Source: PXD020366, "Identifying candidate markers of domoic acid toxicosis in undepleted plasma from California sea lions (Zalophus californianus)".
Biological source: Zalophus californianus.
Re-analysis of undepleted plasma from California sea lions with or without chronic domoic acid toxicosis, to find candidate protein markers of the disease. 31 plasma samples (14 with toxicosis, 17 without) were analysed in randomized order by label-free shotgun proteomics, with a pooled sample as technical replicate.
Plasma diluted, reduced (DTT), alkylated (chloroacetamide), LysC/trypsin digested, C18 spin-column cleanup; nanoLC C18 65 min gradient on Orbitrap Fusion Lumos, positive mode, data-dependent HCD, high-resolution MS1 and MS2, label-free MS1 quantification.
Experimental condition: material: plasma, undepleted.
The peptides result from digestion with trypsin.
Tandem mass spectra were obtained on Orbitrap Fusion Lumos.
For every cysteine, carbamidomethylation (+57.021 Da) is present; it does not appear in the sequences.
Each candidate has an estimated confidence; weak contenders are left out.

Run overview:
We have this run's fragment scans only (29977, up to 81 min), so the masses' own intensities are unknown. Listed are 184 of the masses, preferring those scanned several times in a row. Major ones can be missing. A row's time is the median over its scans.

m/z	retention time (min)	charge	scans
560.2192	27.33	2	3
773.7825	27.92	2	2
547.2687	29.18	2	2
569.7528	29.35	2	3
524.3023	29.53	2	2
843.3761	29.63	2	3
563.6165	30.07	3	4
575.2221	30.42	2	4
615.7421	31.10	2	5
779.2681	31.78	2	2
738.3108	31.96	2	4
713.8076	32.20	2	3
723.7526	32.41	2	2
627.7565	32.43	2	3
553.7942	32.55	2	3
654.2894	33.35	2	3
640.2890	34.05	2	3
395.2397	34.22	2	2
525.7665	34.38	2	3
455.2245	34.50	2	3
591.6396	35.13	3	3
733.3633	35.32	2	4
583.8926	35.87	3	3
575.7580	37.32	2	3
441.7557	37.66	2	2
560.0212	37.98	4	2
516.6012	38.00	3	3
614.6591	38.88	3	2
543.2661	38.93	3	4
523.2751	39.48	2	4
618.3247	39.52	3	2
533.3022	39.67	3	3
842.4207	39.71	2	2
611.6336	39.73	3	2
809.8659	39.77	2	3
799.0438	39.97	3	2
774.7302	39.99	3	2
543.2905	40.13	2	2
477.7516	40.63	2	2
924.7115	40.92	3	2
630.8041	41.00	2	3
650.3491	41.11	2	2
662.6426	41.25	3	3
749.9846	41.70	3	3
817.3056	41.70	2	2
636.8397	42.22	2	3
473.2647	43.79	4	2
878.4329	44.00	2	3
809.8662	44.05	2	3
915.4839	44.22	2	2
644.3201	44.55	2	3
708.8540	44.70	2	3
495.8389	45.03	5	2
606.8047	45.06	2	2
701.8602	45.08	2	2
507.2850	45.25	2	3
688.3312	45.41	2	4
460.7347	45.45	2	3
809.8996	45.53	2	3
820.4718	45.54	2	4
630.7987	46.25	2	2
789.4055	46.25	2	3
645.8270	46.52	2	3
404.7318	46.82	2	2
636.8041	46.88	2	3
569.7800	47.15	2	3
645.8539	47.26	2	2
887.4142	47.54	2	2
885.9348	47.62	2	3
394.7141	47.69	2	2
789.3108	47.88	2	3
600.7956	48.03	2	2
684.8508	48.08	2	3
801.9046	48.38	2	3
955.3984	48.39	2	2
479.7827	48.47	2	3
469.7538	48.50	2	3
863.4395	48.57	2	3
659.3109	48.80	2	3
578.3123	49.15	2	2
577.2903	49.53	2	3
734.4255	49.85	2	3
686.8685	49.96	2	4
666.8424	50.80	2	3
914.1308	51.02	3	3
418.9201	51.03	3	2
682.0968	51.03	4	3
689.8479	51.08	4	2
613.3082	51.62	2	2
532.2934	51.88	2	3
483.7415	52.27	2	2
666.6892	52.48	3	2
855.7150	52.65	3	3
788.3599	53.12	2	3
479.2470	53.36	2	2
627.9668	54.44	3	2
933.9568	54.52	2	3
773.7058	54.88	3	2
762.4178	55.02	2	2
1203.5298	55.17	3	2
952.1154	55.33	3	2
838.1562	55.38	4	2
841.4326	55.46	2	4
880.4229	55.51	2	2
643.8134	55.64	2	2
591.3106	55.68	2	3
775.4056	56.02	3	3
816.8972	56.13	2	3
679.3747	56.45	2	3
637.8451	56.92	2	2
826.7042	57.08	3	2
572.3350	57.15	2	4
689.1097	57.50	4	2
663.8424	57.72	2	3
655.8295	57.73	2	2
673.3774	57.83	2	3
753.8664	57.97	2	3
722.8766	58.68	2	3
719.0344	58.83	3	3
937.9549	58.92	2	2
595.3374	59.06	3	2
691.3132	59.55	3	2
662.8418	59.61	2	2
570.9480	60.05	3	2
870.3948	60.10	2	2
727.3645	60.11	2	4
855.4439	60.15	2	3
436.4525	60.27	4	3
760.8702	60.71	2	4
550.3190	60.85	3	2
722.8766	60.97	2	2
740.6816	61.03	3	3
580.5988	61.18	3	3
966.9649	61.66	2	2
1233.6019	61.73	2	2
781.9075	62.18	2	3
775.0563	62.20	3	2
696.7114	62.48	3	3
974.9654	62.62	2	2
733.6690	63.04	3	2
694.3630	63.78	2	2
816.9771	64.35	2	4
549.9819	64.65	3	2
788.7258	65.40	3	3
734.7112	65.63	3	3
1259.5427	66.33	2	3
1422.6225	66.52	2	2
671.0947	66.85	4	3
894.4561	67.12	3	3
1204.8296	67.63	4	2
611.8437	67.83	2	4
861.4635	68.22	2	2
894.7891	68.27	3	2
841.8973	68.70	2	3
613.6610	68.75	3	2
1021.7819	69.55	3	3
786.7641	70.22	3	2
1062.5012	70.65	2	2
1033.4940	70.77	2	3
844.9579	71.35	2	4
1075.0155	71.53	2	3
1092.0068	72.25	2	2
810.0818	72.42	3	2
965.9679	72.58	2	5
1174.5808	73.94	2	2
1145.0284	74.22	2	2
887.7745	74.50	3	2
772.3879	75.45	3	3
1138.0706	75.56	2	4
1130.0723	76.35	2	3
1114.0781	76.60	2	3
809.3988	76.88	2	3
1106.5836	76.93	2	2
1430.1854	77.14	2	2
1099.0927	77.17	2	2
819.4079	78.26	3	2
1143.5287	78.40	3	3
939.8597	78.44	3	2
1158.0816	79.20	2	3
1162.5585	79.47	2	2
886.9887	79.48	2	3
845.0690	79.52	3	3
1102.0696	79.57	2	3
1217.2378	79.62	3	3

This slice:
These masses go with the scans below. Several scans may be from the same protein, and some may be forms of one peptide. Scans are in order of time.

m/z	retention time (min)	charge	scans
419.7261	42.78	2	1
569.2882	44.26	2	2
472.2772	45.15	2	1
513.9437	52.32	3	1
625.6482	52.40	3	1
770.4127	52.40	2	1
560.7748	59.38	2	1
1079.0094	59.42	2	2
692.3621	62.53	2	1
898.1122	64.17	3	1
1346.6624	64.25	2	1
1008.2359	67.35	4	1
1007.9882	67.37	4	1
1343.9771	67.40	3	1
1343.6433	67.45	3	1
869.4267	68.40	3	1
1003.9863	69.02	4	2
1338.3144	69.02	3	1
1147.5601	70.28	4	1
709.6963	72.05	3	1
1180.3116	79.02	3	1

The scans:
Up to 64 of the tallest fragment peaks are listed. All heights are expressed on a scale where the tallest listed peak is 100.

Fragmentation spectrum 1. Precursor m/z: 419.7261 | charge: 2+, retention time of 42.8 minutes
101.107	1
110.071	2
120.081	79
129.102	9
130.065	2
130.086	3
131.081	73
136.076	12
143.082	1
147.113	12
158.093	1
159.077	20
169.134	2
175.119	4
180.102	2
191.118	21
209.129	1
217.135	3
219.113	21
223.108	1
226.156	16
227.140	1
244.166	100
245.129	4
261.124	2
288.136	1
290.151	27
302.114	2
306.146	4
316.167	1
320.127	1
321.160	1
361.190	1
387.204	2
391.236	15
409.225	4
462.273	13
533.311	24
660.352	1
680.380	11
Fragment assignments:
y2+ 244.166
imm F 120.081
a2+ 131.081
int AFA 290.151
y5+ 533.311
int AF 219.113
int AF-CO 191.118
b2+ 159.077
y2-H2O+ 226.156
y3+ 391.236
y4+ 462.273
y1+ 147.113
y6+ 680.380
y1-H2O+ 129.102
int FP 245.129
b3+ 306.146
int FP-CO 217.135
y1-NH3+ 130.086
int AAFP 387.204
b3-H2O+ 288.136
int AFP 316.167
y2-NH3+ 227.140
int AFAA 361.190
int AA 143.082
imm K 101.107
Proposed peptides:
- SAFAAFPK - 99%

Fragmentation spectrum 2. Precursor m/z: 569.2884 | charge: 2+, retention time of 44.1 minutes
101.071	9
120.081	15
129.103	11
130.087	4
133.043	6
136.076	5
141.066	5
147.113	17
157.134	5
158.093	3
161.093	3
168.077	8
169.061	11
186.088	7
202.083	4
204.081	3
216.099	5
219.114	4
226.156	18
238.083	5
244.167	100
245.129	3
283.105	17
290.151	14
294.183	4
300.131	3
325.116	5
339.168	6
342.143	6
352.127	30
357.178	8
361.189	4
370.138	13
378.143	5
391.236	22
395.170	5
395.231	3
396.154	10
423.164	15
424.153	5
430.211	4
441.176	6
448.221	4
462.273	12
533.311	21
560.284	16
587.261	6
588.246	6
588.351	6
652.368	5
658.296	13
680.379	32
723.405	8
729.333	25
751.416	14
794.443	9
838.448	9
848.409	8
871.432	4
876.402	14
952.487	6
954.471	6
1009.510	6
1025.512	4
Against scan 1, the neutral mass is about 299.12 Da heavier. The peaks in common include scan 1's y1+, y2+, y3+, y4+, y5+ and y6+.
Fragment assignments:
y2+ 244.167
y6+ 680.379
b8-H2O+ 729.333
y3+ 391.236
y5+ 533.311
y2-H2O+ 226.156
y1+ 147.113
b3-NH3+ 283.105
parent-H2O++ 560.284
imm F 120.081
int AFA 290.151
y7+ 751.416
b9-H2O+ 876.402
b4-NH3+ 370.138
b7-H2O+ 658.296
y4+ 462.273
y1-H2O+ 129.103
b2-NH3+ 169.061
a1+ 101.071
y8+ 838.448
b2-H2O+ 168.077
b2+ 186.088
b6-H2O+ 587.261
b6-NH3+ 588.246
y10+ 1009.510
y9+ 952.487
b5-NH3+ 441.176
y1-NH3+ 130.087
int AFAA 361.189
int AF 219.114
int NS 202.083
b3+ 300.131
int FP 245.129
a2+ 158.093
Proposed peptides:
- QGNSAFAAFPK - 99%

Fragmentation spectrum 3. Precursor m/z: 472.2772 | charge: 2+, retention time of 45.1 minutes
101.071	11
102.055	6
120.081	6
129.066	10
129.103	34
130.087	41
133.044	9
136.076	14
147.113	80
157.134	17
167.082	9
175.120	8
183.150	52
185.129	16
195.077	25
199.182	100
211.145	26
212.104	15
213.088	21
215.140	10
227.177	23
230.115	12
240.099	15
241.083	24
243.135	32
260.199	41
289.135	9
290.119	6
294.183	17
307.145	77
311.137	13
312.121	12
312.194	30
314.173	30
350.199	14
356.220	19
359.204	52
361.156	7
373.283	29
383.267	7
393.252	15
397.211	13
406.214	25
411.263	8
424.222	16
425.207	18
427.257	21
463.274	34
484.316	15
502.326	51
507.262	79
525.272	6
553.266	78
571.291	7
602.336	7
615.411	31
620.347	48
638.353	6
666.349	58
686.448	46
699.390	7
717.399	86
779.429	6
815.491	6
Fragment assignments:
y1+ 147.113
b5-H2O+ 553.266
b6-H2O+ 666.349
y4+ 502.326
y6+ 686.448
y2+ 260.199
y1-NH3+ 130.087
y1-H2O+ 129.103
parent-H2O++ 463.274
y5+ 615.411
int EAL 314.173
y3+ 373.283
b2-NH3+ 241.083
int ALEL 427.257
int LEL 356.220
b4-NH3+ 425.207
b4-H2O+ 424.222
y4-H2O+ 484.316
b2-H2O+ 240.099
b3-H2O+ 311.137
a2+ 230.115
b3-NH3+ 312.121
a1+ 101.071
b7-H2O+ 779.429
y7+ 815.491
imm E 102.055
Proposed peptides:
- QEALELIK - 99%

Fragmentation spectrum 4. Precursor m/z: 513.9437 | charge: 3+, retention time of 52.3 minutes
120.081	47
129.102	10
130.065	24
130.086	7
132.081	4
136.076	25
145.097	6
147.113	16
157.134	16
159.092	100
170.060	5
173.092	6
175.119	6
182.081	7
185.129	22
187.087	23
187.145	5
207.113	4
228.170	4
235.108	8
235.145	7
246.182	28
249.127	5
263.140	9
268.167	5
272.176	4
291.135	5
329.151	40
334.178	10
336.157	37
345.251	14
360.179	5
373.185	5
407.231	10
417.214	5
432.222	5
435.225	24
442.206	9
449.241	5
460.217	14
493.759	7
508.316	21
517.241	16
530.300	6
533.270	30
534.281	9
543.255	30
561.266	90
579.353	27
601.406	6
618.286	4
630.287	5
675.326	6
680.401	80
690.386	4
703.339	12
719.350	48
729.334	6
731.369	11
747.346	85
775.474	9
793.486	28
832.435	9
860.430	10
Fragment assignments:
imm W 159.092
b5+ 561.266
b6+ 747.346
y6+ 680.401
a6+ 719.350
int TAY 336.157
b5-H2O+ 543.255
a5+ 533.270
y2+ 246.182
y7+ 793.486
y5+ 579.353
imm Y 136.076
int TAYV 435.225
y4+ 508.316
y1+ 147.113
y3+ 345.251
b4+ 460.217
b7+ 860.430
int AYV 334.178
y1-H2O+ 129.102
b4-H2O+ 442.206
a7+ 832.435
int YV 263.140
y7-H2O+ 775.474
int AY 235.108
int YV-CO 235.145
y1-NH3+ 130.086
int TA 173.092
b6-H2O+ 729.334
int TA-CO 145.097
b3+ 373.185
int LTAY 449.241
a4+ 432.222
int AY-CO 207.113
y2-H2O+ 228.170
Proposed peptides:
- RESSTWLTAYVVK - 99%

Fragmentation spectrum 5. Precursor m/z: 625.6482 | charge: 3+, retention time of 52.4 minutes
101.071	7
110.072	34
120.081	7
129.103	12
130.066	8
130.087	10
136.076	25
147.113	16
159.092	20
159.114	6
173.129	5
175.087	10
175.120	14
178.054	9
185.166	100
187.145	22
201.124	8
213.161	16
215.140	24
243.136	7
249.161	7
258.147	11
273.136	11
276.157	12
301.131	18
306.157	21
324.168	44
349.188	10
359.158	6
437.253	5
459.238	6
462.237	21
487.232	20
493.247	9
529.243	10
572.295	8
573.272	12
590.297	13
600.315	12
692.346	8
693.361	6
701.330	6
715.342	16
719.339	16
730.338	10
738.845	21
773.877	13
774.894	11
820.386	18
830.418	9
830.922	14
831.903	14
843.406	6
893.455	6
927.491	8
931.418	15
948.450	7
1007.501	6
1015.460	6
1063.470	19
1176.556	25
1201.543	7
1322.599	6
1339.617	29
Fragment assignments:
a2+ 185.166
int SVH 324.168
imm H 110.072
y10+ 1339.617
y9+ 1176.556
imm Y 136.076
y3+ 462.237
y11++ 738.845
int SVH-H2O 306.157
imm W 159.092
int SVHY 487.232
y8+ 1063.470
int HY 301.131
y6+ 820.386
y1+ 147.113
b2+ 213.161
y5+ 719.339
y7-NH3+ 931.418
y13++ 831.903
y4+ 590.297
y2+ 276.157
y1-H2O+ 129.103
y4-NH3+ 573.272
y2-H2O+ 258.147
int HY-CO 273.136
y1-NH3+ 130.087
int HYLD 529.243
y11-NH3++ 730.338
int IS 201.124
b8+ 927.491
imm Q 101.071
y7+ 948.450
y10-NH3+ 1322.599
y5-H2O+ 701.330
int QTE 359.158
int ISVH 437.253
int IS-CO 173.129
Proposed peptides:
- VISVHYLDQTEQWEK - 99%

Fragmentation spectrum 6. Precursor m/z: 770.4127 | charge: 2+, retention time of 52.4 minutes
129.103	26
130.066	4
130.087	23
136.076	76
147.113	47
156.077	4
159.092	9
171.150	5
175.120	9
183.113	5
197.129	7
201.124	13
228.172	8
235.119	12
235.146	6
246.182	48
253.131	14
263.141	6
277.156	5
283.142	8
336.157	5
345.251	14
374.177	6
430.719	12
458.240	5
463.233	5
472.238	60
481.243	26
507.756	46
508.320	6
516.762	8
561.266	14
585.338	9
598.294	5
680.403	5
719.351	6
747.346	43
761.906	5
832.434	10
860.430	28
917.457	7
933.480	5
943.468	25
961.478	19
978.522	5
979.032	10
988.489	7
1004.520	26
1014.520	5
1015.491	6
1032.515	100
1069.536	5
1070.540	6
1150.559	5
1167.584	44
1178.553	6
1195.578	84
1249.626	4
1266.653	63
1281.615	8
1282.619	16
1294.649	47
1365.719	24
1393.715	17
The same neutral mass as scan 4, in a different charge state and at about the same time. The peaks in common include scan 4's b5+, b6+, b7+, y1+, y2+, y3+, y4+ and y6+.
Fragment assignments:
b9+ 1032.515
b10+ 1195.578
imm Y 136.076
a11+ 1266.653
b8-H2O++ 472.238
y2+ 246.182
y1+ 147.113
b11+ 1294.649
b9-H2O++ 507.756
a10+ 1167.584
b6+ 747.346
b7+ 860.430
b8++ 481.243
a9+ 1004.520
y1-H2O+ 129.103
b8-H2O+ 943.468
y12-H2O+ 1365.719
y1-NH3+ 130.087
b8+ 961.478
b12+ 1393.715
b5+ 561.266
y3+ 345.251
b7++ 430.719
a7+ 832.434
imm W 159.092
y2-H2O+ 228.172
b9++ 516.762
int YV 263.141
b9-NH3+ 1015.491
b10-NH3+ 1178.553
a6+ 719.351
b6++ 374.177
y4+ 508.320
int YV-CO 235.146
int TAY 336.157
a8+ 933.480
parent-NH3++ 761.906
y6+ 680.403
b10++ 598.294
Proposed peptides:
- RESSTWLTAYVVK - 99%

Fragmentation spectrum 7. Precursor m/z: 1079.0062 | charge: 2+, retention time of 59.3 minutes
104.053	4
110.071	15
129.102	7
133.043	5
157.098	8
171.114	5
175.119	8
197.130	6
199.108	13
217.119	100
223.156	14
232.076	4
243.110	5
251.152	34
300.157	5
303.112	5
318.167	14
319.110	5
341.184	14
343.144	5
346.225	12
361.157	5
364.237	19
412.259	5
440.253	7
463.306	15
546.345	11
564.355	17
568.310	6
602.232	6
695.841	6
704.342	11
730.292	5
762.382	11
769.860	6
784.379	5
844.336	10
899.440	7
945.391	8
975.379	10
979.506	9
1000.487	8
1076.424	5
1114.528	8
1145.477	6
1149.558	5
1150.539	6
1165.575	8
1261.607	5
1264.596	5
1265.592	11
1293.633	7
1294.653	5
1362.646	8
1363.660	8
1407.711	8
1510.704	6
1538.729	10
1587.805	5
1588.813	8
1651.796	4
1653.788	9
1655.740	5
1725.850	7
Fragment assignments:
y2+ 217.119
b2+ 251.152
b3+ 364.237
b5+ 564.355
imm H 110.071
b4+ 463.306
a2+ 223.156
y3+ 318.167
y2-H2O+ 199.108
b3-H2O+ 346.225
b5-H2O+ 546.345
b13++ 704.342
b14+ 1538.729
b9+ 979.506
b11+ 1165.575
b12+ 1293.633
b14++ 769.860
y3-H2O+ 300.157
int QN 243.110
imm C(cam) 133.043
int IG 171.114
int TGC 319.110
imm M 104.053
b15+ 1651.796
Proposed peptides:
- HLIVTPTGCGEQNMIGMTPT - 99%

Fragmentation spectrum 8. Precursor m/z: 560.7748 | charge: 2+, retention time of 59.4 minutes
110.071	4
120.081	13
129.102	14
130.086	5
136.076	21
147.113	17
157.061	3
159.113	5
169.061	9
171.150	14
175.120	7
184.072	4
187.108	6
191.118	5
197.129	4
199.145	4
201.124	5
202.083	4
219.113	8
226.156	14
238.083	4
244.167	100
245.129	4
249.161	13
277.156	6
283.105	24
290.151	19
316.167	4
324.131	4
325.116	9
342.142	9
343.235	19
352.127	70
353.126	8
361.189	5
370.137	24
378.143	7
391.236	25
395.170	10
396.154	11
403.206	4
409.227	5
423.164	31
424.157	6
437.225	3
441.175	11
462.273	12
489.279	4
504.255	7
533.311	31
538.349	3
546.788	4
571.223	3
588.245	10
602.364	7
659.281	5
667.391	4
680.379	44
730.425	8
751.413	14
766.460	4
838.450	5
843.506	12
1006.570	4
Relative to scan 2, the neutral mass is about 17.03 Da lighter. Recurring here: scan 2's y1+, y2+, y3+, y4+, y5+, y6+, y7+ and y8+. Moved by the same mass: that scan's b2+ to 169.061, b3+ to 283.105.
Fragment assignments:
y2+ 244.167
b4-H2O+ 352.127
y6+ 680.379
y5+ 533.311
b5-H2O+ 423.164
y3+ 391.236
b3+ 283.105
b4+ 370.137
int AFA 290.151
y1+ 147.113
y2-H2O+ 226.156
y7+ 751.413
y1-H2O+ 129.102
imm F 120.081
y4+ 462.273
b5+ 441.175
b6+ 588.245
b2+ 169.061
a4+ 342.142
int AF 219.113
int AFAA 361.189
y1-NH3+ 130.086
b7+ 659.281
int AF-CO 191.118
y8+ 838.450
int FP 245.129
int NS-H2O 184.072
int AFP 316.167
int NS 202.083
b6-NH3+ 571.223
Proposed peptides:
- (-17.03)-QGNSAFAAFPK - 99%

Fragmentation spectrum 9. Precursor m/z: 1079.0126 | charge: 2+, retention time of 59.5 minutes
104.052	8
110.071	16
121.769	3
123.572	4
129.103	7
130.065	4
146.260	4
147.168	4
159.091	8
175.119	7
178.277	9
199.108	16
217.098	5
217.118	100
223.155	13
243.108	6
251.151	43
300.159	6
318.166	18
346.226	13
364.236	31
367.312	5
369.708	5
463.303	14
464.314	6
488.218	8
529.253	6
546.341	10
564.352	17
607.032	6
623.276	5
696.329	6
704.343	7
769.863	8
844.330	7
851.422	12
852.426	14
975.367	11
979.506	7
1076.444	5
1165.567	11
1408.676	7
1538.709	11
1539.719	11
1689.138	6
Same precursor as scan 7 and at about the same time. Shared peaks include scan 7's b5+, b9+, b11+, b13++, b14+, b14++, y2+ and y3+.
Fragment assignments:
y2+ 217.118
b2+ 251.151
b3+ 364.236
y3+ 318.166
b5+ 564.352
imm H 110.071
y2-H2O+ 199.108
b4+ 463.303
b3-H2O+ 346.226
a2+ 223.155
b14+ M+1 1539.719
b11+ 1165.567
b14+ 1538.709
b5-H2O+ 546.341
b14++ 769.863
imm M 104.052
y5-H2O+ 488.218
b13++ 704.343
b9+ 979.506
y3-H2O+ 300.159
int QN 243.108
Proposed peptides:
- HLIVTPTGCGEQNMIGMTPT - 99%

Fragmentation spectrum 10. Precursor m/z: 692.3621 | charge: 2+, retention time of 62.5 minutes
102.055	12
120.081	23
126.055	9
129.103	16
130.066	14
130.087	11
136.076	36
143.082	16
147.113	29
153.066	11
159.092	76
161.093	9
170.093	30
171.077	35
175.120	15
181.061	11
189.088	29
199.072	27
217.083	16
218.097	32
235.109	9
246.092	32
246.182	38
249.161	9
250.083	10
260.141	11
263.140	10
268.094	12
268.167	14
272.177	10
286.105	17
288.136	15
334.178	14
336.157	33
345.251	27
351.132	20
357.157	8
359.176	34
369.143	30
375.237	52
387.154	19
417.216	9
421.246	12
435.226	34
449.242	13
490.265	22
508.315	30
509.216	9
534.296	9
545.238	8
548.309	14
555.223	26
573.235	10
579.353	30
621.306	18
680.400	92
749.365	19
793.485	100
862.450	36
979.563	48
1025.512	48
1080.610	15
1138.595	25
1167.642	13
Against scan 4, this peptide measures about 156.10 Da lighter. The peaks in common include that scan's y1+, y2+, y3+, y4+, y5+, y6+ and y7+. Shifted by that mass: scan 4's b3+ to 217.083 (b2+ here).
Fragment assignments:
y7+ 793.485
y6+ 680.400
imm W 159.092
y8+ 979.563
y2+ 246.182
imm Y 136.076
int TAYV 435.226
int TAY 336.157
y4+ 508.315
y5+ 579.353
a2+ 189.088
y1+ 147.113
y3+ 345.251
b2-H2O+ 199.072
b4-H2O+ 387.154
b3-H2O+ 286.105
y1-H2O+ 129.103
b2+ 217.083
int TW 288.136
y9+ 1080.610
int AYV 334.178
int LTAY 449.242
y10+ 1167.642
a1+ 102.055
y1-NH3+ 130.087
int TW-CO 260.141
b5-H2O+ 573.235
int YV 263.140
int AY 235.109
Proposed peptides:
- ESSTWLTAYVVK - 99%

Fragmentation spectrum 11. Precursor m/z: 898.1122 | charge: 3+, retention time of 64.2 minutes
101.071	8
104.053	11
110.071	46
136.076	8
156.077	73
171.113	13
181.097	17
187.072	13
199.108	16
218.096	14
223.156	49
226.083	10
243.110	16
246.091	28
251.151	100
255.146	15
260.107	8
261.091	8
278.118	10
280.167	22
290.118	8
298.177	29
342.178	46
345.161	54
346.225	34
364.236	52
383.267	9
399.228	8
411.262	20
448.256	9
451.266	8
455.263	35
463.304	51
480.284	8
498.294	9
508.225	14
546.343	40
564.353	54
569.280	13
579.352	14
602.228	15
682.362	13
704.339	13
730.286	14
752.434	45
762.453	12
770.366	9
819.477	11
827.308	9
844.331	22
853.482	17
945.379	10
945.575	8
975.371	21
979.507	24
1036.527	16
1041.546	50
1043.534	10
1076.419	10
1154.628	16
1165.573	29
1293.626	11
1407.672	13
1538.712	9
Relative to scan 9, the neutral mass is about 535.30 Da heavier. Recurring here: scan 9's b2+, b3+, b4+, b5+, b9+, b11+, b13++ and b14+. Moved by the same mass: scan 9's y2+ to 752.434 (y7+ here), y3+ to 853.482 (y8+ here).
Fragment assignments:
b2+ 251.151
y1+ 156.077
b5+ 564.353
b3+ 364.236
b4+ 463.304
y10+ 1041.546
a2+ 223.156
y3+ 342.178
imm H 110.071
y7+ 752.434
b5-H2O+ 546.343
y4+ 455.263
b3-H2O+ 346.225
int VTP 298.177
b11+ 1165.573
int NM 246.091
b9+ 979.507
int VTP-H2O 280.167
int IVTP 411.262
y8+ 853.482
int TP-H2O 181.097
y11+ 1154.628
int TP 199.108
int QN 243.110
b10+ 1036.527
int PTGCGE 602.228
y2+ 255.146
int NM-CO 218.096
int GE 187.072
b13+ 1407.672
int IG 171.113
b13++ 704.339
b7+ 762.453
b12+ 1293.626
b8+ 819.477
imm M 104.053
int PTVIS 498.294
b14+ 1538.712
int GMT 290.118
imm Q 101.071
int VTPT 399.228
Proposed peptides:
- HLIVTPTGCGEQNMIGMTPTVISVH - 99%

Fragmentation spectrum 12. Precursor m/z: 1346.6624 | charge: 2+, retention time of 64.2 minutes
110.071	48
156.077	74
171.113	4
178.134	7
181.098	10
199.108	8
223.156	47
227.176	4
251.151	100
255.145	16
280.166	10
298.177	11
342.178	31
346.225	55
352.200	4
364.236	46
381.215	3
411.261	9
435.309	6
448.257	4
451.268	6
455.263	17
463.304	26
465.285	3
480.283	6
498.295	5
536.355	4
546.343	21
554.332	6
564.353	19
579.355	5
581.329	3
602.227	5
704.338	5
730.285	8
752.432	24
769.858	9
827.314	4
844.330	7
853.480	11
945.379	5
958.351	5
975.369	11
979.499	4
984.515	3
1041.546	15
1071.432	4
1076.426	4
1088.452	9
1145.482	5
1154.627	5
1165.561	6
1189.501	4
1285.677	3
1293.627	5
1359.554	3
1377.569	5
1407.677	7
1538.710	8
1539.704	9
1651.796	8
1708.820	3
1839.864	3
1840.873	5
Same neutral mass as scan 11, in a different charge state and at about the same time. The peaks in common include scan 11's y1+, y2+, y3+, y4+, y7+, y8+, y10+ and y11+.
Fragment assignments:
b2+ 251.151
y1+ 156.077
b3-H2O+ 346.225
imm H 110.071
a2+ 223.156
b3+ 364.236
y3+ 342.178
b4+ 463.304
y7+ 752.432
b5-H2O+ 546.343
b5+ 564.353
y4+ 455.263
y2+ 255.145
y10+ 1041.546
int VTP 298.177
y8+ 853.480
int VTP-H2O 280.166
int TP-H2O 181.098
b14++ 769.858
b14+ M+1 1539.704
int IVTP 411.261
b15+ 1651.796
b14+ 1538.710
int TP 199.108
b13+ 1407.677
b11+ 1165.561
a4+ 435.309
y5+ 554.332
b12+ 1293.627
b13++ 704.338
int PTVIS 498.295
b17+ M+1 1840.873
int PTGCGE 602.227
y11+ 1154.627
int LI 227.176
b9+ 979.499
a5+ 536.355
int IG 171.113
b16+ 1708.820
y9+ 984.515
y12+ 1285.677
b17+ 1839.864
Proposed peptides:
- HLIVTPTGCGEQNMIGMTPTVISVH - 99%

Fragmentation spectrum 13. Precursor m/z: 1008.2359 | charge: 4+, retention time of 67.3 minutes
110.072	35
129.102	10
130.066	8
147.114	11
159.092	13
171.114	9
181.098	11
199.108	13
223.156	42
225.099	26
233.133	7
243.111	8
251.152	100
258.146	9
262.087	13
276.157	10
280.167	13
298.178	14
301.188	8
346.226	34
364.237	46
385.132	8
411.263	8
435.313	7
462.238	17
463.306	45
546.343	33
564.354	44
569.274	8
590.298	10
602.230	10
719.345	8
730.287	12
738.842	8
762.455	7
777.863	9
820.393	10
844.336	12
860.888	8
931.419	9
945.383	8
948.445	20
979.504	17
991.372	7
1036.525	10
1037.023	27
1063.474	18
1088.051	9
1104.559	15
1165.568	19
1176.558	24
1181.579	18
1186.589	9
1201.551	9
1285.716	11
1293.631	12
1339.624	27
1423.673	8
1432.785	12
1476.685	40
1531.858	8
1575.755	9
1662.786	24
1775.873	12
Fragment assignments:
b2+ 251.152
b3+ 364.237
b4+ 463.306
b5+ 564.354
a2+ 223.156
y11+ 1476.685
imm H 110.072
b3-H2O+ 346.226
b5-H2O+ 546.343
y17++ 1037.023
y10+ 1339.624
y9+ 1176.558
y13+ 1662.786
y7+ 948.445
b11+ 1165.568
y20++ 1181.579
y8+ 1063.474
y3+ 462.238
b9+ 979.504
int VTP 298.178
int VTP-H2O 280.167
int TP 199.108
int NM(+15.99) 262.087
imm W 159.092
y14+ 1775.873
b12+ 1293.631
y1+ 147.114
int TP-H2O 181.098
b10+ 1036.525
y2+ 276.157
y4+ 590.298
y1-H2O+ 129.102
int PTGCGE 602.230
y6+ 820.393
y12+ 1575.755
b14++ 777.863
y7-NH3+ 931.419
int IG 171.114
y2-H2O+ 258.146
int IVTP 411.263
int QN 243.111
y11++ 738.842
y5+ 719.345
a4+ 435.313
b7+ 762.455
Proposed peptides:
- HLIVTPTGCGEQNM(+15.99)IGMTPTVISVHYLDQTEQWEK with an M+1 precursor - 98%

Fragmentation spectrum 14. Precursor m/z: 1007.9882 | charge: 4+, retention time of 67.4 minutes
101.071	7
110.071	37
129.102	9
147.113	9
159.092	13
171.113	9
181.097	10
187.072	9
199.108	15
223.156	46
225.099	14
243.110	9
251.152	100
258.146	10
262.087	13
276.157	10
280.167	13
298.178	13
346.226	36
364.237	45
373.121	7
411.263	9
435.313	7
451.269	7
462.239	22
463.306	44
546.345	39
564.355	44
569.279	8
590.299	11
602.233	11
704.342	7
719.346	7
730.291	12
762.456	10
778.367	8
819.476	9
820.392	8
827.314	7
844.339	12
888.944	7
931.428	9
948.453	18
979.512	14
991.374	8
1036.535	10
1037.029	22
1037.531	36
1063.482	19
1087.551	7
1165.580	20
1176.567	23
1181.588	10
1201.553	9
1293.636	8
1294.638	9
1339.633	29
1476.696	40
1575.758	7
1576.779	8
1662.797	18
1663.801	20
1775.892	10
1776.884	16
Compared with scan 11, this peptide measures about 1336.61 Da heavier. The peaks in common include that scan's b5+, b7+, b8+, b9+, b10+, b11+, b12+ and b13++.
Fragment assignments:
b2+ 251.152
a2+ 223.156
b3+ 364.237
b4+ 463.306
b5+ 564.355
y11+ 1476.696
b5-H2O+ 546.345
imm H 110.071
b3-H2O+ 346.226
y17++ M+1 1037.531
y10+ 1339.633
y9+ 1176.567
y17++ 1037.029
y3+ 462.239
y13+ M+1 1663.801
b11+ 1165.580
y8+ 1063.482
y13+ 1662.797
y7+ 948.453
y14+ M+1 1776.884
int TP 199.108
b9+ 979.512
int NM(+15.99) 262.087
int VTP-H2O 280.167
int VTP 298.178
imm W 159.092
int PTGCGE 602.233
y4+ 590.299
y2+ 276.157
y20++ 1181.588
y14+ 1775.892
int TP-H2O 181.097
b10+ 1036.535
y2-H2O+ 258.146
b7+ 762.456
int GE 187.072
int QN 243.110
b8+ 819.476
y7-NH3+ 931.428
b12+ M+1 1294.638
y1+ 147.113
int IG 171.113
int IVTP 411.263
y1-H2O+ 129.102
b12+ 1293.636
y6+ 820.392
a4+ 435.313
y5+ 719.346
imm Q 101.071
y18++ 1087.551
y12+ 1575.758
b13++ 704.342
Proposed peptides:
- HLIVTPTGCGEQNM(+15.99)IGMTPTVISVHYLDQTEQWEK - 80%
- HLIVTPTGCGEQNMIGM(+15.99)TPTVISVHYLDQTEQWEK - 20%
The fragments leave the site open.

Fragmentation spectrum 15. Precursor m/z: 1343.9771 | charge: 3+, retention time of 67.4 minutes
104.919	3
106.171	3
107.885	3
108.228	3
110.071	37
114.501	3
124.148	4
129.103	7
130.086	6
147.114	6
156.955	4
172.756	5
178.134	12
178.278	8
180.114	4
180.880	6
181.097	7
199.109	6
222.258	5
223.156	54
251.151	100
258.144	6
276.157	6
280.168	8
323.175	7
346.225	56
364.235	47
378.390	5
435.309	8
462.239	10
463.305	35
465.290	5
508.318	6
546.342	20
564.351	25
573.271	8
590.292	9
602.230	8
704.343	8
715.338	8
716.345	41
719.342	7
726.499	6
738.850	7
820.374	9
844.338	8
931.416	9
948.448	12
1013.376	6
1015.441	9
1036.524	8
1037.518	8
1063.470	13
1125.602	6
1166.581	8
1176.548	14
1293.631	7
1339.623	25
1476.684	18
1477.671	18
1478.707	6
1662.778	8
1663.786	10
Fragment assignments:
b2+ 251.151
b3-H2O+ 346.225
a2+ 223.156
b3+ 364.235
imm H 110.071
b4+ 463.305
b5+ 564.351
y10+ 1339.623
b5-H2O+ 546.342
y11+ 1476.684
y9+ 1176.548
y8+ 1063.470
y7+ 948.448
y3+ 462.239
y13+ M+1 1663.786
y6+ 820.374
y4+ 590.292
y7-NH3+ 931.416
y4-NH3+ 573.271
a4+ 435.309
b10+ 1036.524
b13++ 704.343
int PTGCGE 602.230
y13+ 1662.778
int TP-H2O 181.097
y1-H2O+ 129.103
y5+ 719.342
b12+ 1293.631
y11++ 738.850
int TP 199.109
y1+ 147.114
y1-NH3+ 130.086
y2-H2O+ 258.144
y2+ 276.157
Proposed peptides:
- HLIVTPTGCGEQNMIGM(+15.99)TPTVISVHYLDQTEQWEK with an M+1 precursor - 50%
- HLIVTPTGCGEQNM(+15.99)IGMTPTVISVHYLDQTEQWEK with an M+1 precursor - 45%
The fragments leave the site open.

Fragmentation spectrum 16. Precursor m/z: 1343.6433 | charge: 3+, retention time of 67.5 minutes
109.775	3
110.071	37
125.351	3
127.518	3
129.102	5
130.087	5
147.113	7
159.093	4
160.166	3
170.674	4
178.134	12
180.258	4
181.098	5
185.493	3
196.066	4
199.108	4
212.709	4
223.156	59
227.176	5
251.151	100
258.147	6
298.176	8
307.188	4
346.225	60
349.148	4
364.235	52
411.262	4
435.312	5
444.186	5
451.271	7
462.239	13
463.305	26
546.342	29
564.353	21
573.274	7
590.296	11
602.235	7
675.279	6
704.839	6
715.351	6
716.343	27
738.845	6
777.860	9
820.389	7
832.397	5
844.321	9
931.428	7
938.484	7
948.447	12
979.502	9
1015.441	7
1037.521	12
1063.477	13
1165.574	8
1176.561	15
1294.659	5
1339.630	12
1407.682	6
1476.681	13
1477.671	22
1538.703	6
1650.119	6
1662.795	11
Compared with scan 11, the neutral mass is about 1336.59 Da heavier. Shared peaks include that scan's b2+, b3+, b4+, b5+, b9+, b11+ and b13+.
Fragment assignments:
b2+ 251.151
b3-H2O+ 346.225
a2+ 223.156
b3+ 364.235
imm H 110.071
b5-H2O+ 546.342
b4+ 463.305
b5+ 564.353
y9+ 1176.561
y11+ 1476.681
y3+ 462.239
y8+ 1063.477
y10+ 1339.630
y7+ 948.447
y4+ 590.296
y13+ 1662.795
b14++ 777.860
b9+ 979.502
b11+ 1165.574
int VTP 298.176
y4-NH3+ 573.274
y7-NH3+ 931.428
y1+ 147.113
y6+ 820.389
y11++ 738.845
y2-H2O+ 258.147
b13+ 1407.682
a4+ 435.312
y1-H2O+ 129.102
int LI 227.176
y1-NH3+ 130.087
int TP-H2O 181.098
imm W 159.093
int IVTP 411.262
int TP 199.108
Proposed peptides:
- HLIVTPTGCGEQNM(+15.99)IGMTPTVISVHYLDQTEQWEK - 65%
- HLIVTPTGCGEQNMIGM(+15.99)TPTVISVHYLDQTEQWEK - 35%
The fragments leave the site open.

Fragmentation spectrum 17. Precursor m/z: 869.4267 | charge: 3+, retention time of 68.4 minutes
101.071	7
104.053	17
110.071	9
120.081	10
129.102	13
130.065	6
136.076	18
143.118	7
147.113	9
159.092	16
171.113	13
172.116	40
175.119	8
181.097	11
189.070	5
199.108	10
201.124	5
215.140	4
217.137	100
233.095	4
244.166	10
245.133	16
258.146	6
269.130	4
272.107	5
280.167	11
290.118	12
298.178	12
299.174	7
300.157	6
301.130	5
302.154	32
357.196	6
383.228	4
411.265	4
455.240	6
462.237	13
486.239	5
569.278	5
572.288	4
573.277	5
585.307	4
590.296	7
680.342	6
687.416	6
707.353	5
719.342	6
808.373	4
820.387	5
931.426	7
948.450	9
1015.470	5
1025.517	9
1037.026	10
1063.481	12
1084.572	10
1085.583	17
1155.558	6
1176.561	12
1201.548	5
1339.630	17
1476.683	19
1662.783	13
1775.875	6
Compared with scan 5, the neutral mass is about 731.34 Da heavier. The peaks in common include that scan's y3+, y4+, y5+, y6+, y7+, y8+, y9+ and y10+.
Fragment assignments:
a2+ 217.137
b3+ 302.154
y11+ 1476.683
imm Y 136.076
y10+ 1339.630
imm M 104.053
b2+ 245.133
imm W 159.092
y1-H2O+ 129.102
y13+ 1662.783
int IG 171.113
y3+ 462.237
int PTV 298.178
y9+ 1176.561
int GMT 290.118
y8+ 1063.481
int TP-H2O 181.097
int PTV-H2O 280.167
y17++ 1037.026
int TP 199.108
y7+ 948.450
imm H 110.071
y1+ 147.113
int IG-CO 143.118
y4+ 590.296
imm Q 101.071
y7-NH3+ 931.426
y5+ 719.342
int TPT 300.157
y2-H2O+ 258.146
y14+ 1775.875
y4-NH3+ 573.277
int GM 189.070
y6+ 820.387
int GMT-H2O 272.107
int HY 301.130
int TV 201.124
int PTVI 411.265
y4-H2O+ 572.288
int MT 233.095
Proposed peptides:
- MIGMTPTVISVHYLDQTEQWEK - 99%

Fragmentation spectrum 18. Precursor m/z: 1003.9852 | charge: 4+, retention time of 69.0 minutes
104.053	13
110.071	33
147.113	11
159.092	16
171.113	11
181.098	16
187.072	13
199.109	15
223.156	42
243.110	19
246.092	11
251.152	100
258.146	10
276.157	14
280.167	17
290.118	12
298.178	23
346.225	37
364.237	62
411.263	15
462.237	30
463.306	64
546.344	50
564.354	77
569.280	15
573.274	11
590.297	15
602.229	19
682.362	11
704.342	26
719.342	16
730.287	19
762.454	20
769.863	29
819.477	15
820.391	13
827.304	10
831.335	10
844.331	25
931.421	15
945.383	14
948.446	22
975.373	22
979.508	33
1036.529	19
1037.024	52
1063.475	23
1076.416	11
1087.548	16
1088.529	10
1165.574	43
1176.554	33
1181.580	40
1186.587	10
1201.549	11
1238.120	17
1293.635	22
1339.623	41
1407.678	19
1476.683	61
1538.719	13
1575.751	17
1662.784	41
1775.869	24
Relative to scan 11, the neutral mass is about 1320.60 Da heavier. Recurring here: scan 11's b8+, b9+, b10+, b11+, b12+, b13+, b13++ and b14+. Shifted by that mass: scan 11's y1+ to 1476.683 (y11+ here), y2+ to 1575.751 (y12+ here), y3+ to 1662.784 (y13+ here), y4+ to 1775.869 (y14+ here).
Fragment assignments:
b2+ 251.152
b5+ 564.354
b4+ 463.306
b3+ 364.237
y11+ 1476.683
y17++ 1037.024
b5-H2O+ 546.344
b11+ 1165.574
a2+ 223.156
y13+ 1662.784
y10+ 1339.623
y20++ 1181.580
b3-H2O+ 346.225
imm H 110.071
y9+ 1176.554
b9+ 979.508
y3+ 462.237
b14++ 769.863
b13++ 704.342
y14+ 1775.869
int VTP 298.178
y8+ 1063.475
y7+ 948.446
b12+ 1293.635
b7+ 762.454
b10+ 1036.529
int PTGCGE 602.229
b13+ 1407.678
int QN 243.110
y21++ 1238.120
y12+ 1575.751
int VTP-H2O 280.167
imm W 159.092
y5+ 719.342
int TP-H2O 181.098
y18++ 1087.548
int TP 199.109
int IVTP 411.263
y4+ 590.297
b8+ 819.477
y7-NH3+ 931.421
y2+ 276.157
imm M 104.053
b14+ 1538.719
y6+ 820.391
int GE 187.072
int GMT 290.118
y1+ 147.113
y4-NH3+ 573.274
int NM 246.092
int IG 171.113
y2-H2O+ 258.146
Proposed peptides:
- HLIVTPTGCGEQNMIGMTPTVISVHYLDQTEQWEK - 99%

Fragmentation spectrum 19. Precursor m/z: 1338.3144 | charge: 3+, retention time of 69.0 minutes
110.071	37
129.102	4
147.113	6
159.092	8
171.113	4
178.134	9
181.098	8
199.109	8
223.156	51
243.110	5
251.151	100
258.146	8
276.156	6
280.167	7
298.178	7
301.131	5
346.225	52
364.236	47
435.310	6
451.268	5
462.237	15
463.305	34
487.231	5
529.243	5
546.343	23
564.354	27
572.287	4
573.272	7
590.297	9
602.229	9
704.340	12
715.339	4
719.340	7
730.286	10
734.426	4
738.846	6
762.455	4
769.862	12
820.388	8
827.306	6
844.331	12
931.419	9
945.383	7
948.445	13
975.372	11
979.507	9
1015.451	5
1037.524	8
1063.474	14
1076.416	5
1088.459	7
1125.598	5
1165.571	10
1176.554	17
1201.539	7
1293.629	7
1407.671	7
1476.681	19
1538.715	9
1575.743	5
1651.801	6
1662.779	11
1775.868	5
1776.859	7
The same neutral mass as scan 18, at another charge and at about the same time. Shared peaks include that scan's y6+, y7+, y8+, y9+, y11+, y12+, y13+ and y14+.
Fragment assignments:
b2+ 251.151
b3-H2O+ 346.225
a2+ 223.156
b3+ 364.236
imm H 110.071
b4+ 463.305
b5+ 564.354
b5-H2O+ 546.343
y11+ 1476.681
y9+ 1176.554
y3+ 462.237
y8+ 1063.474
y7+ 948.445
b14++ 769.862
b13++ 704.340
y13+ 1662.779
b11+ 1165.571
y7-NH3+ 931.419
b14+ 1538.715
int PTGCGE 602.229
y4+ 590.297
b9+ 979.507
y6+ 820.388
int TP-H2O 181.098
imm W 159.092
y2-H2O+ 258.146
int TP 199.109
y5+ 719.340
int VTP 298.178
int VTP-H2O 280.167
b12+ 1293.629
y4-NH3+ 573.272
y14+ M+1 1776.859
b13+ 1407.671
a4+ 435.310
y1+ 147.113
y2+ 276.156
b15+ 1651.801
y11++ 738.846
y14+ 1775.868
int SVHY 487.231
int HYLD 529.243
int HY 301.131
y12+ 1575.743
int QN 243.110
y4-H2O+ 572.287
int IG 171.113
b7+ 762.455
y1-H2O+ 129.102
Proposed peptides:
- HLIVTPTGCGEQNMIGMTPTVISVHYLDQTEQWEK - 99%

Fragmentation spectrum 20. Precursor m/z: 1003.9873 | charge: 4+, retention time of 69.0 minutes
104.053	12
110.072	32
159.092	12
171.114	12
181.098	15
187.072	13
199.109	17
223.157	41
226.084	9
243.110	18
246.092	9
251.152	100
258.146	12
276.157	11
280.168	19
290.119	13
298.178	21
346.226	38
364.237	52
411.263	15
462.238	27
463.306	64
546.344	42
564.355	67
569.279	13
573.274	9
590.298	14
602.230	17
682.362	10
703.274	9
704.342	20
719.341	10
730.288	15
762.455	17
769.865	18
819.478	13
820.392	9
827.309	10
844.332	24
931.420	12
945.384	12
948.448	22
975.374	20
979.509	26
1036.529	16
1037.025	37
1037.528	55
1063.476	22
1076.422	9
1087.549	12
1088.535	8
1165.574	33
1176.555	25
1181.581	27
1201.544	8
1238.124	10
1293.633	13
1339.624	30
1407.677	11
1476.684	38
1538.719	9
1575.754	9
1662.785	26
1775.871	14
The same neutral mass as scan 19, in a different charge state and at about the same time. Shared peaks include that scan's y6+, y7+, y8+, y9+, y11+, y12+, y13+ and y14+.
Fragment assignments:
b2+ 251.152
b5+ 564.355
b4+ 463.306
y17++ M+1 1037.528
b3+ 364.237
b5-H2O+ 546.344
a2+ 223.157
y11+ 1476.684
b3-H2O+ 346.226
y17++ 1037.025
b11+ 1165.574
imm H 110.072
y10+ 1339.624
y3+ 462.238
y20++ 1181.581
y13+ 1662.785
b9+ 979.509
y9+ 1176.555
y7+ 948.448
y8+ 1063.476
int VTP 298.178
b13++ 704.342
int VTP-H2O 280.168
int QN 243.110
b14++ 769.865
int TP 199.109
int PTGCGE 602.230
b7+ 762.455
b10+ 1036.529
int TP-H2O 181.098
int IVTP 411.263
y4+ 590.298
y14+ 1775.871
b12+ 1293.633
int GMT 290.119
b8+ 819.478
int GE 187.072
y7-NH3+ 931.420
y18++ 1087.549
imm M 104.053
int IG 171.114
y2-H2O+ 258.146
imm W 159.092
b13+ 1407.677
y2+ 276.157
y5+ 719.341
y21++ 1238.124
y4-NH3+ 573.274
y6+ 820.392
b14+ 1538.719
int NM 246.092
y12+ 1575.754
Proposed peptides:
- HLIVTPTGCGEQNMIGMTPTVISVHYLDQTEQWEK - 99%

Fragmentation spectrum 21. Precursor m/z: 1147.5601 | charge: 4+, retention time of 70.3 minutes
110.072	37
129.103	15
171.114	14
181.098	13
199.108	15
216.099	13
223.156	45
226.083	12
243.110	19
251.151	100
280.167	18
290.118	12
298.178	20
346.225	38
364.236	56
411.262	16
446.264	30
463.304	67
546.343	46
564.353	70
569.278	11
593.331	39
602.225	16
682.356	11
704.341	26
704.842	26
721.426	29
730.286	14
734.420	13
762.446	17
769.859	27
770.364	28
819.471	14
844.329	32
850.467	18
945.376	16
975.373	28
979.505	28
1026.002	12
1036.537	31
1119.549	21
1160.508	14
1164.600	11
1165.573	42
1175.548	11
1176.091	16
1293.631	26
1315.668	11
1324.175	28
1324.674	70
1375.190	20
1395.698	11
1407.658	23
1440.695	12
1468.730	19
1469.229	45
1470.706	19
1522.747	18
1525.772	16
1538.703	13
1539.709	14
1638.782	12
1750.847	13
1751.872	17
Relative to scan 19, this peptide measures about 574.29 Da heavier. Recurring here: that scan's b7+, b9+, b11+, b12+, b13+, b13++, b14+ and b14++. Shifted by that mass, divided by the ion's charge: scan 19's y4+ to 1164.600 (y9+ here), y7+ to 1522.747 (y12+ here), y9+ to 1750.847 (y14+ here), y11++ to 1026.002 (y16++ here).
Fragment assignments:
b2+ 251.151
y22++ M+1 1324.674
b5+ 564.353
b4+ 463.304
b3+ 364.236
b5-H2O+ 546.343
y25++ M+1 1469.229
a2+ 223.156
b11+ 1165.573
y5+ 593.331
b3-H2O+ 346.225
imm H 110.072
b10+ 1036.537
y4+ 446.264
y6+ 721.426
b9+ 979.505
y22++ 1324.175
b14++ M+1 770.364
b14++ 769.859
b13++ M+1 704.842
b12+ 1293.631
b13++ 704.341
b13+ 1407.658
b21++ 1119.549
int VTP 298.178
int QN 243.110
y25++ 1468.730
y12+ 1522.747
int VTP-H2O 280.167
y7+ 850.467
b7+ 762.446
b22++ 1176.091
int IVTP 411.262
int PTGCGE 602.225
int TP 199.108
y1-H2O+ 129.103
b8+ 819.471
int IG 171.114
b14+ M+1 1539.709
int TP-H2O 181.098
b14+ 1538.703
y14+ 1750.847
b30-H2O++ 1638.782
int GMT 290.118
y16++ 1026.002
y22-NH3++ 1315.668
y9+ 1164.600
Proposed peptides:
- HLIVTPTGCGEQNMIGMTPTVISVHYLDQTEQWEKFGLEK - 99%

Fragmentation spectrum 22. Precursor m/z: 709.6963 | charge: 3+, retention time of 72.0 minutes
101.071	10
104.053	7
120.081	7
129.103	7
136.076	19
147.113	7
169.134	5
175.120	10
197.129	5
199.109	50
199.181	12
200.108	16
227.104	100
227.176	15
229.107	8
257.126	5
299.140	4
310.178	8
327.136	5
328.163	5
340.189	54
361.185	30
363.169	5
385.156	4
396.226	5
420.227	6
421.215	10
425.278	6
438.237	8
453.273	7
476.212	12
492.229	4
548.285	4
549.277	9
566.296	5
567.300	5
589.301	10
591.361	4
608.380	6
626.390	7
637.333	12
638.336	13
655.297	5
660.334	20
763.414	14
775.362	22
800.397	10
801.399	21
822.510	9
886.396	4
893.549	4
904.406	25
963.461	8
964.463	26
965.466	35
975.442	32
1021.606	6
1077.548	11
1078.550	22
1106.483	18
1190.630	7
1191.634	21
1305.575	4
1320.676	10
Fragment assignments:
y9+ 975.442
y3+ 361.185
y8+ 904.406
y7+ 775.362
y6+ 660.334
y10+ 1106.483
b2+ 227.176
a2+ 199.181
y4+ 476.212
imm Q 101.071
y1+ 175.120
y5+ 589.301
b8+ 822.510
b6+ 626.390
imm M 104.053
b6-H2O+ 608.380
b10+ 1021.606
int PVAQ 396.226
y8-H2O+ 886.396
b9+ 893.549
y12+ 1305.575
Proposed peptides:
- ILLQGTPVAQMAEDAIDGER - 99%

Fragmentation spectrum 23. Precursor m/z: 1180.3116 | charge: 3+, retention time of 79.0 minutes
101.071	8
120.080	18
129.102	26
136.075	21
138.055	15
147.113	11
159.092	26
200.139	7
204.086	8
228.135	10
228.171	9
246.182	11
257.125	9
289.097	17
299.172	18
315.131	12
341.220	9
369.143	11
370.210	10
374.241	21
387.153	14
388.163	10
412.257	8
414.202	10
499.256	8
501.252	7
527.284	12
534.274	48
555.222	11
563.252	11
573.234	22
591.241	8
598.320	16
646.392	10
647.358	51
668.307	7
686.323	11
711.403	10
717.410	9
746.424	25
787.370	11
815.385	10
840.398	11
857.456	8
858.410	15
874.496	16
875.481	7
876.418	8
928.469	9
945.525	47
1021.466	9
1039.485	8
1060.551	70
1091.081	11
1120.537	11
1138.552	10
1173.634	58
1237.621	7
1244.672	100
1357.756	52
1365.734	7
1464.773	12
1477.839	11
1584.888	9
Fragment assignments:
y12+ 1244.672
y10+ 1060.551
y11+ 1173.634
y13+ 1357.756
y6+ 647.358
y5+ 534.274
y9+ 945.525
imm W 159.092
y1-H2O+ 129.102
y7+ 746.424
b5-H2O+ 573.234
imm Y 136.075
y4+ 374.241
int ANL 299.172
imm F 120.080
int CGA 289.097
y8+ 874.496
b8-H2O+ 858.410
b4-H2O+ 387.153
b13+ 1464.773
int DAQ 315.131
b7-H2O+ 787.370
b6-H2O+ 686.323
y2+ 246.182
b20++ 1091.081
a5+ 563.252
y1+ 147.113
b10-H2O+ 1120.537
int DAQV 414.202
int NL 228.135
b10+ 1138.552
int LAAN 370.210
y2-H2O+ 228.171
b9-H2O+ 1021.466
int NLI 341.220
y15+ 1584.888
int AAN 257.125
y8-NH3+ 857.456
b9+ 1039.485
b8+ 876.418
int ANLI 412.257
b5+ 591.241
imm Q 101.071
int QVLC 501.252
int NL-CO 200.139
b11+ 1237.621
Proposed peptides:
- ESSTWLTAYVVKVFSLAANLIAIDAQVLCGAVK with an M+1 precursor - 99%

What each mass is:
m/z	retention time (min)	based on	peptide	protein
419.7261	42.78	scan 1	SAFAAFPK	Complement C3 (A0A6J2C6Z1)
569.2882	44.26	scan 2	QGNSAFAAFPK	Complement C3 (A0A6J2C6Z1)
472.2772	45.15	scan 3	QEALELIK	Complement C3 (A0A6J2C6Z1)
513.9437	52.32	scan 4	RESSTWLTAYVVK	Complement C3 (A0A6J2C6Z1)
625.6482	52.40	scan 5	VISVHYLDQTEQWEK	Complement C3 (A0A6J2C6Z1)
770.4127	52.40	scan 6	RESSTWLTAYVVK	Complement C3 (A0A6J2C6Z1)
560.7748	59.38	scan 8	(-17.03)-QGNSAFAAFPK	Complement C3 (A0A6J2C6Z1)
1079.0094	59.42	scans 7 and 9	HLIVTPTGCGEQNMIGMTPT	Complement C3 (A0A6J2C6Z1)
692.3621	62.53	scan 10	ESSTWLTAYVVK	Complement C3 (A0A6J2C6Z1)
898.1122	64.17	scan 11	HLIVTPTGCGEQNMIGMTPTVISVH	Complement C3 (A0A6J2C6Z1)
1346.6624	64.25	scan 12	HLIVTPTGCGEQNMIGMTPTVISVH	Complement C3 (A0A6J2C6Z1)
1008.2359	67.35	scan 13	HLIVTPTGCGEQNM(+15.99)IGMTPTVISVHYLDQTEQWEK with an M+1 precursor	Complement C3 (A0A6J2C6Z1)
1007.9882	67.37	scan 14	HLIVTPTGCGEQNM(+15.99)IGMTPTVISVHYLDQTEQWEK (site uncertain)	Complement C3 (A0A6J2C6Z1)
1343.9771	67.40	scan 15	HLIVTPTGCGEQNMIGM(+15.99)TPTVISVHYLDQTEQWEK with an M+1 precursor (site uncertain)	Complement C3 (A0A6J2C6Z1)
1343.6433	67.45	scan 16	HLIVTPTGCGEQNM(+15.99)IGMTPTVISVHYLDQTEQWEK (site uncertain)	Complement C3 (A0A6J2C6Z1)
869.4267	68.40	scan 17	MIGMTPTVISVHYLDQTEQWEK	Complement C3 (A0A6J2C6Z1)
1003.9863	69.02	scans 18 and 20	HLIVTPTGCGEQNMIGMTPTVISVHYLDQTEQWEK	Complement C3 (A0A6J2C6Z1)
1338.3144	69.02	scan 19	HLIVTPTGCGEQNMIGMTPTVISVHYLDQTEQWEK	Complement C3 (A0A6J2C6Z1)
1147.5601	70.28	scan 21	HLIVTPTGCGEQNMIGMTPTVISVHYLDQTEQWEKFGLEK	Complement C3 (A0A6J2C6Z1)
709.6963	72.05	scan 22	ILLQGTPVAQMAEDAIDGER	Complement C3 (A0A6J2C6Z1)
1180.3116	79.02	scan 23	ESSTWLTAYVVKVFSLAANLIAIDAQVLCGAVK with an M+1 precursor	Complement C3 (A0A6J2C6Z1)

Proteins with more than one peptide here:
- Scans 1, 2, 3, 4, 5, 6, 7, 8, 9, 10, 11, 12, 13, 14, 15, 16, 17, 18, 19, 20, 21, 22 and 23: 13 peptides of Complement C3 (C3, A0A6J2C6Z1). These scans cover residues 979-998, 1001-1040, 1042-1049 and 1060-1104 of its 1661 residues.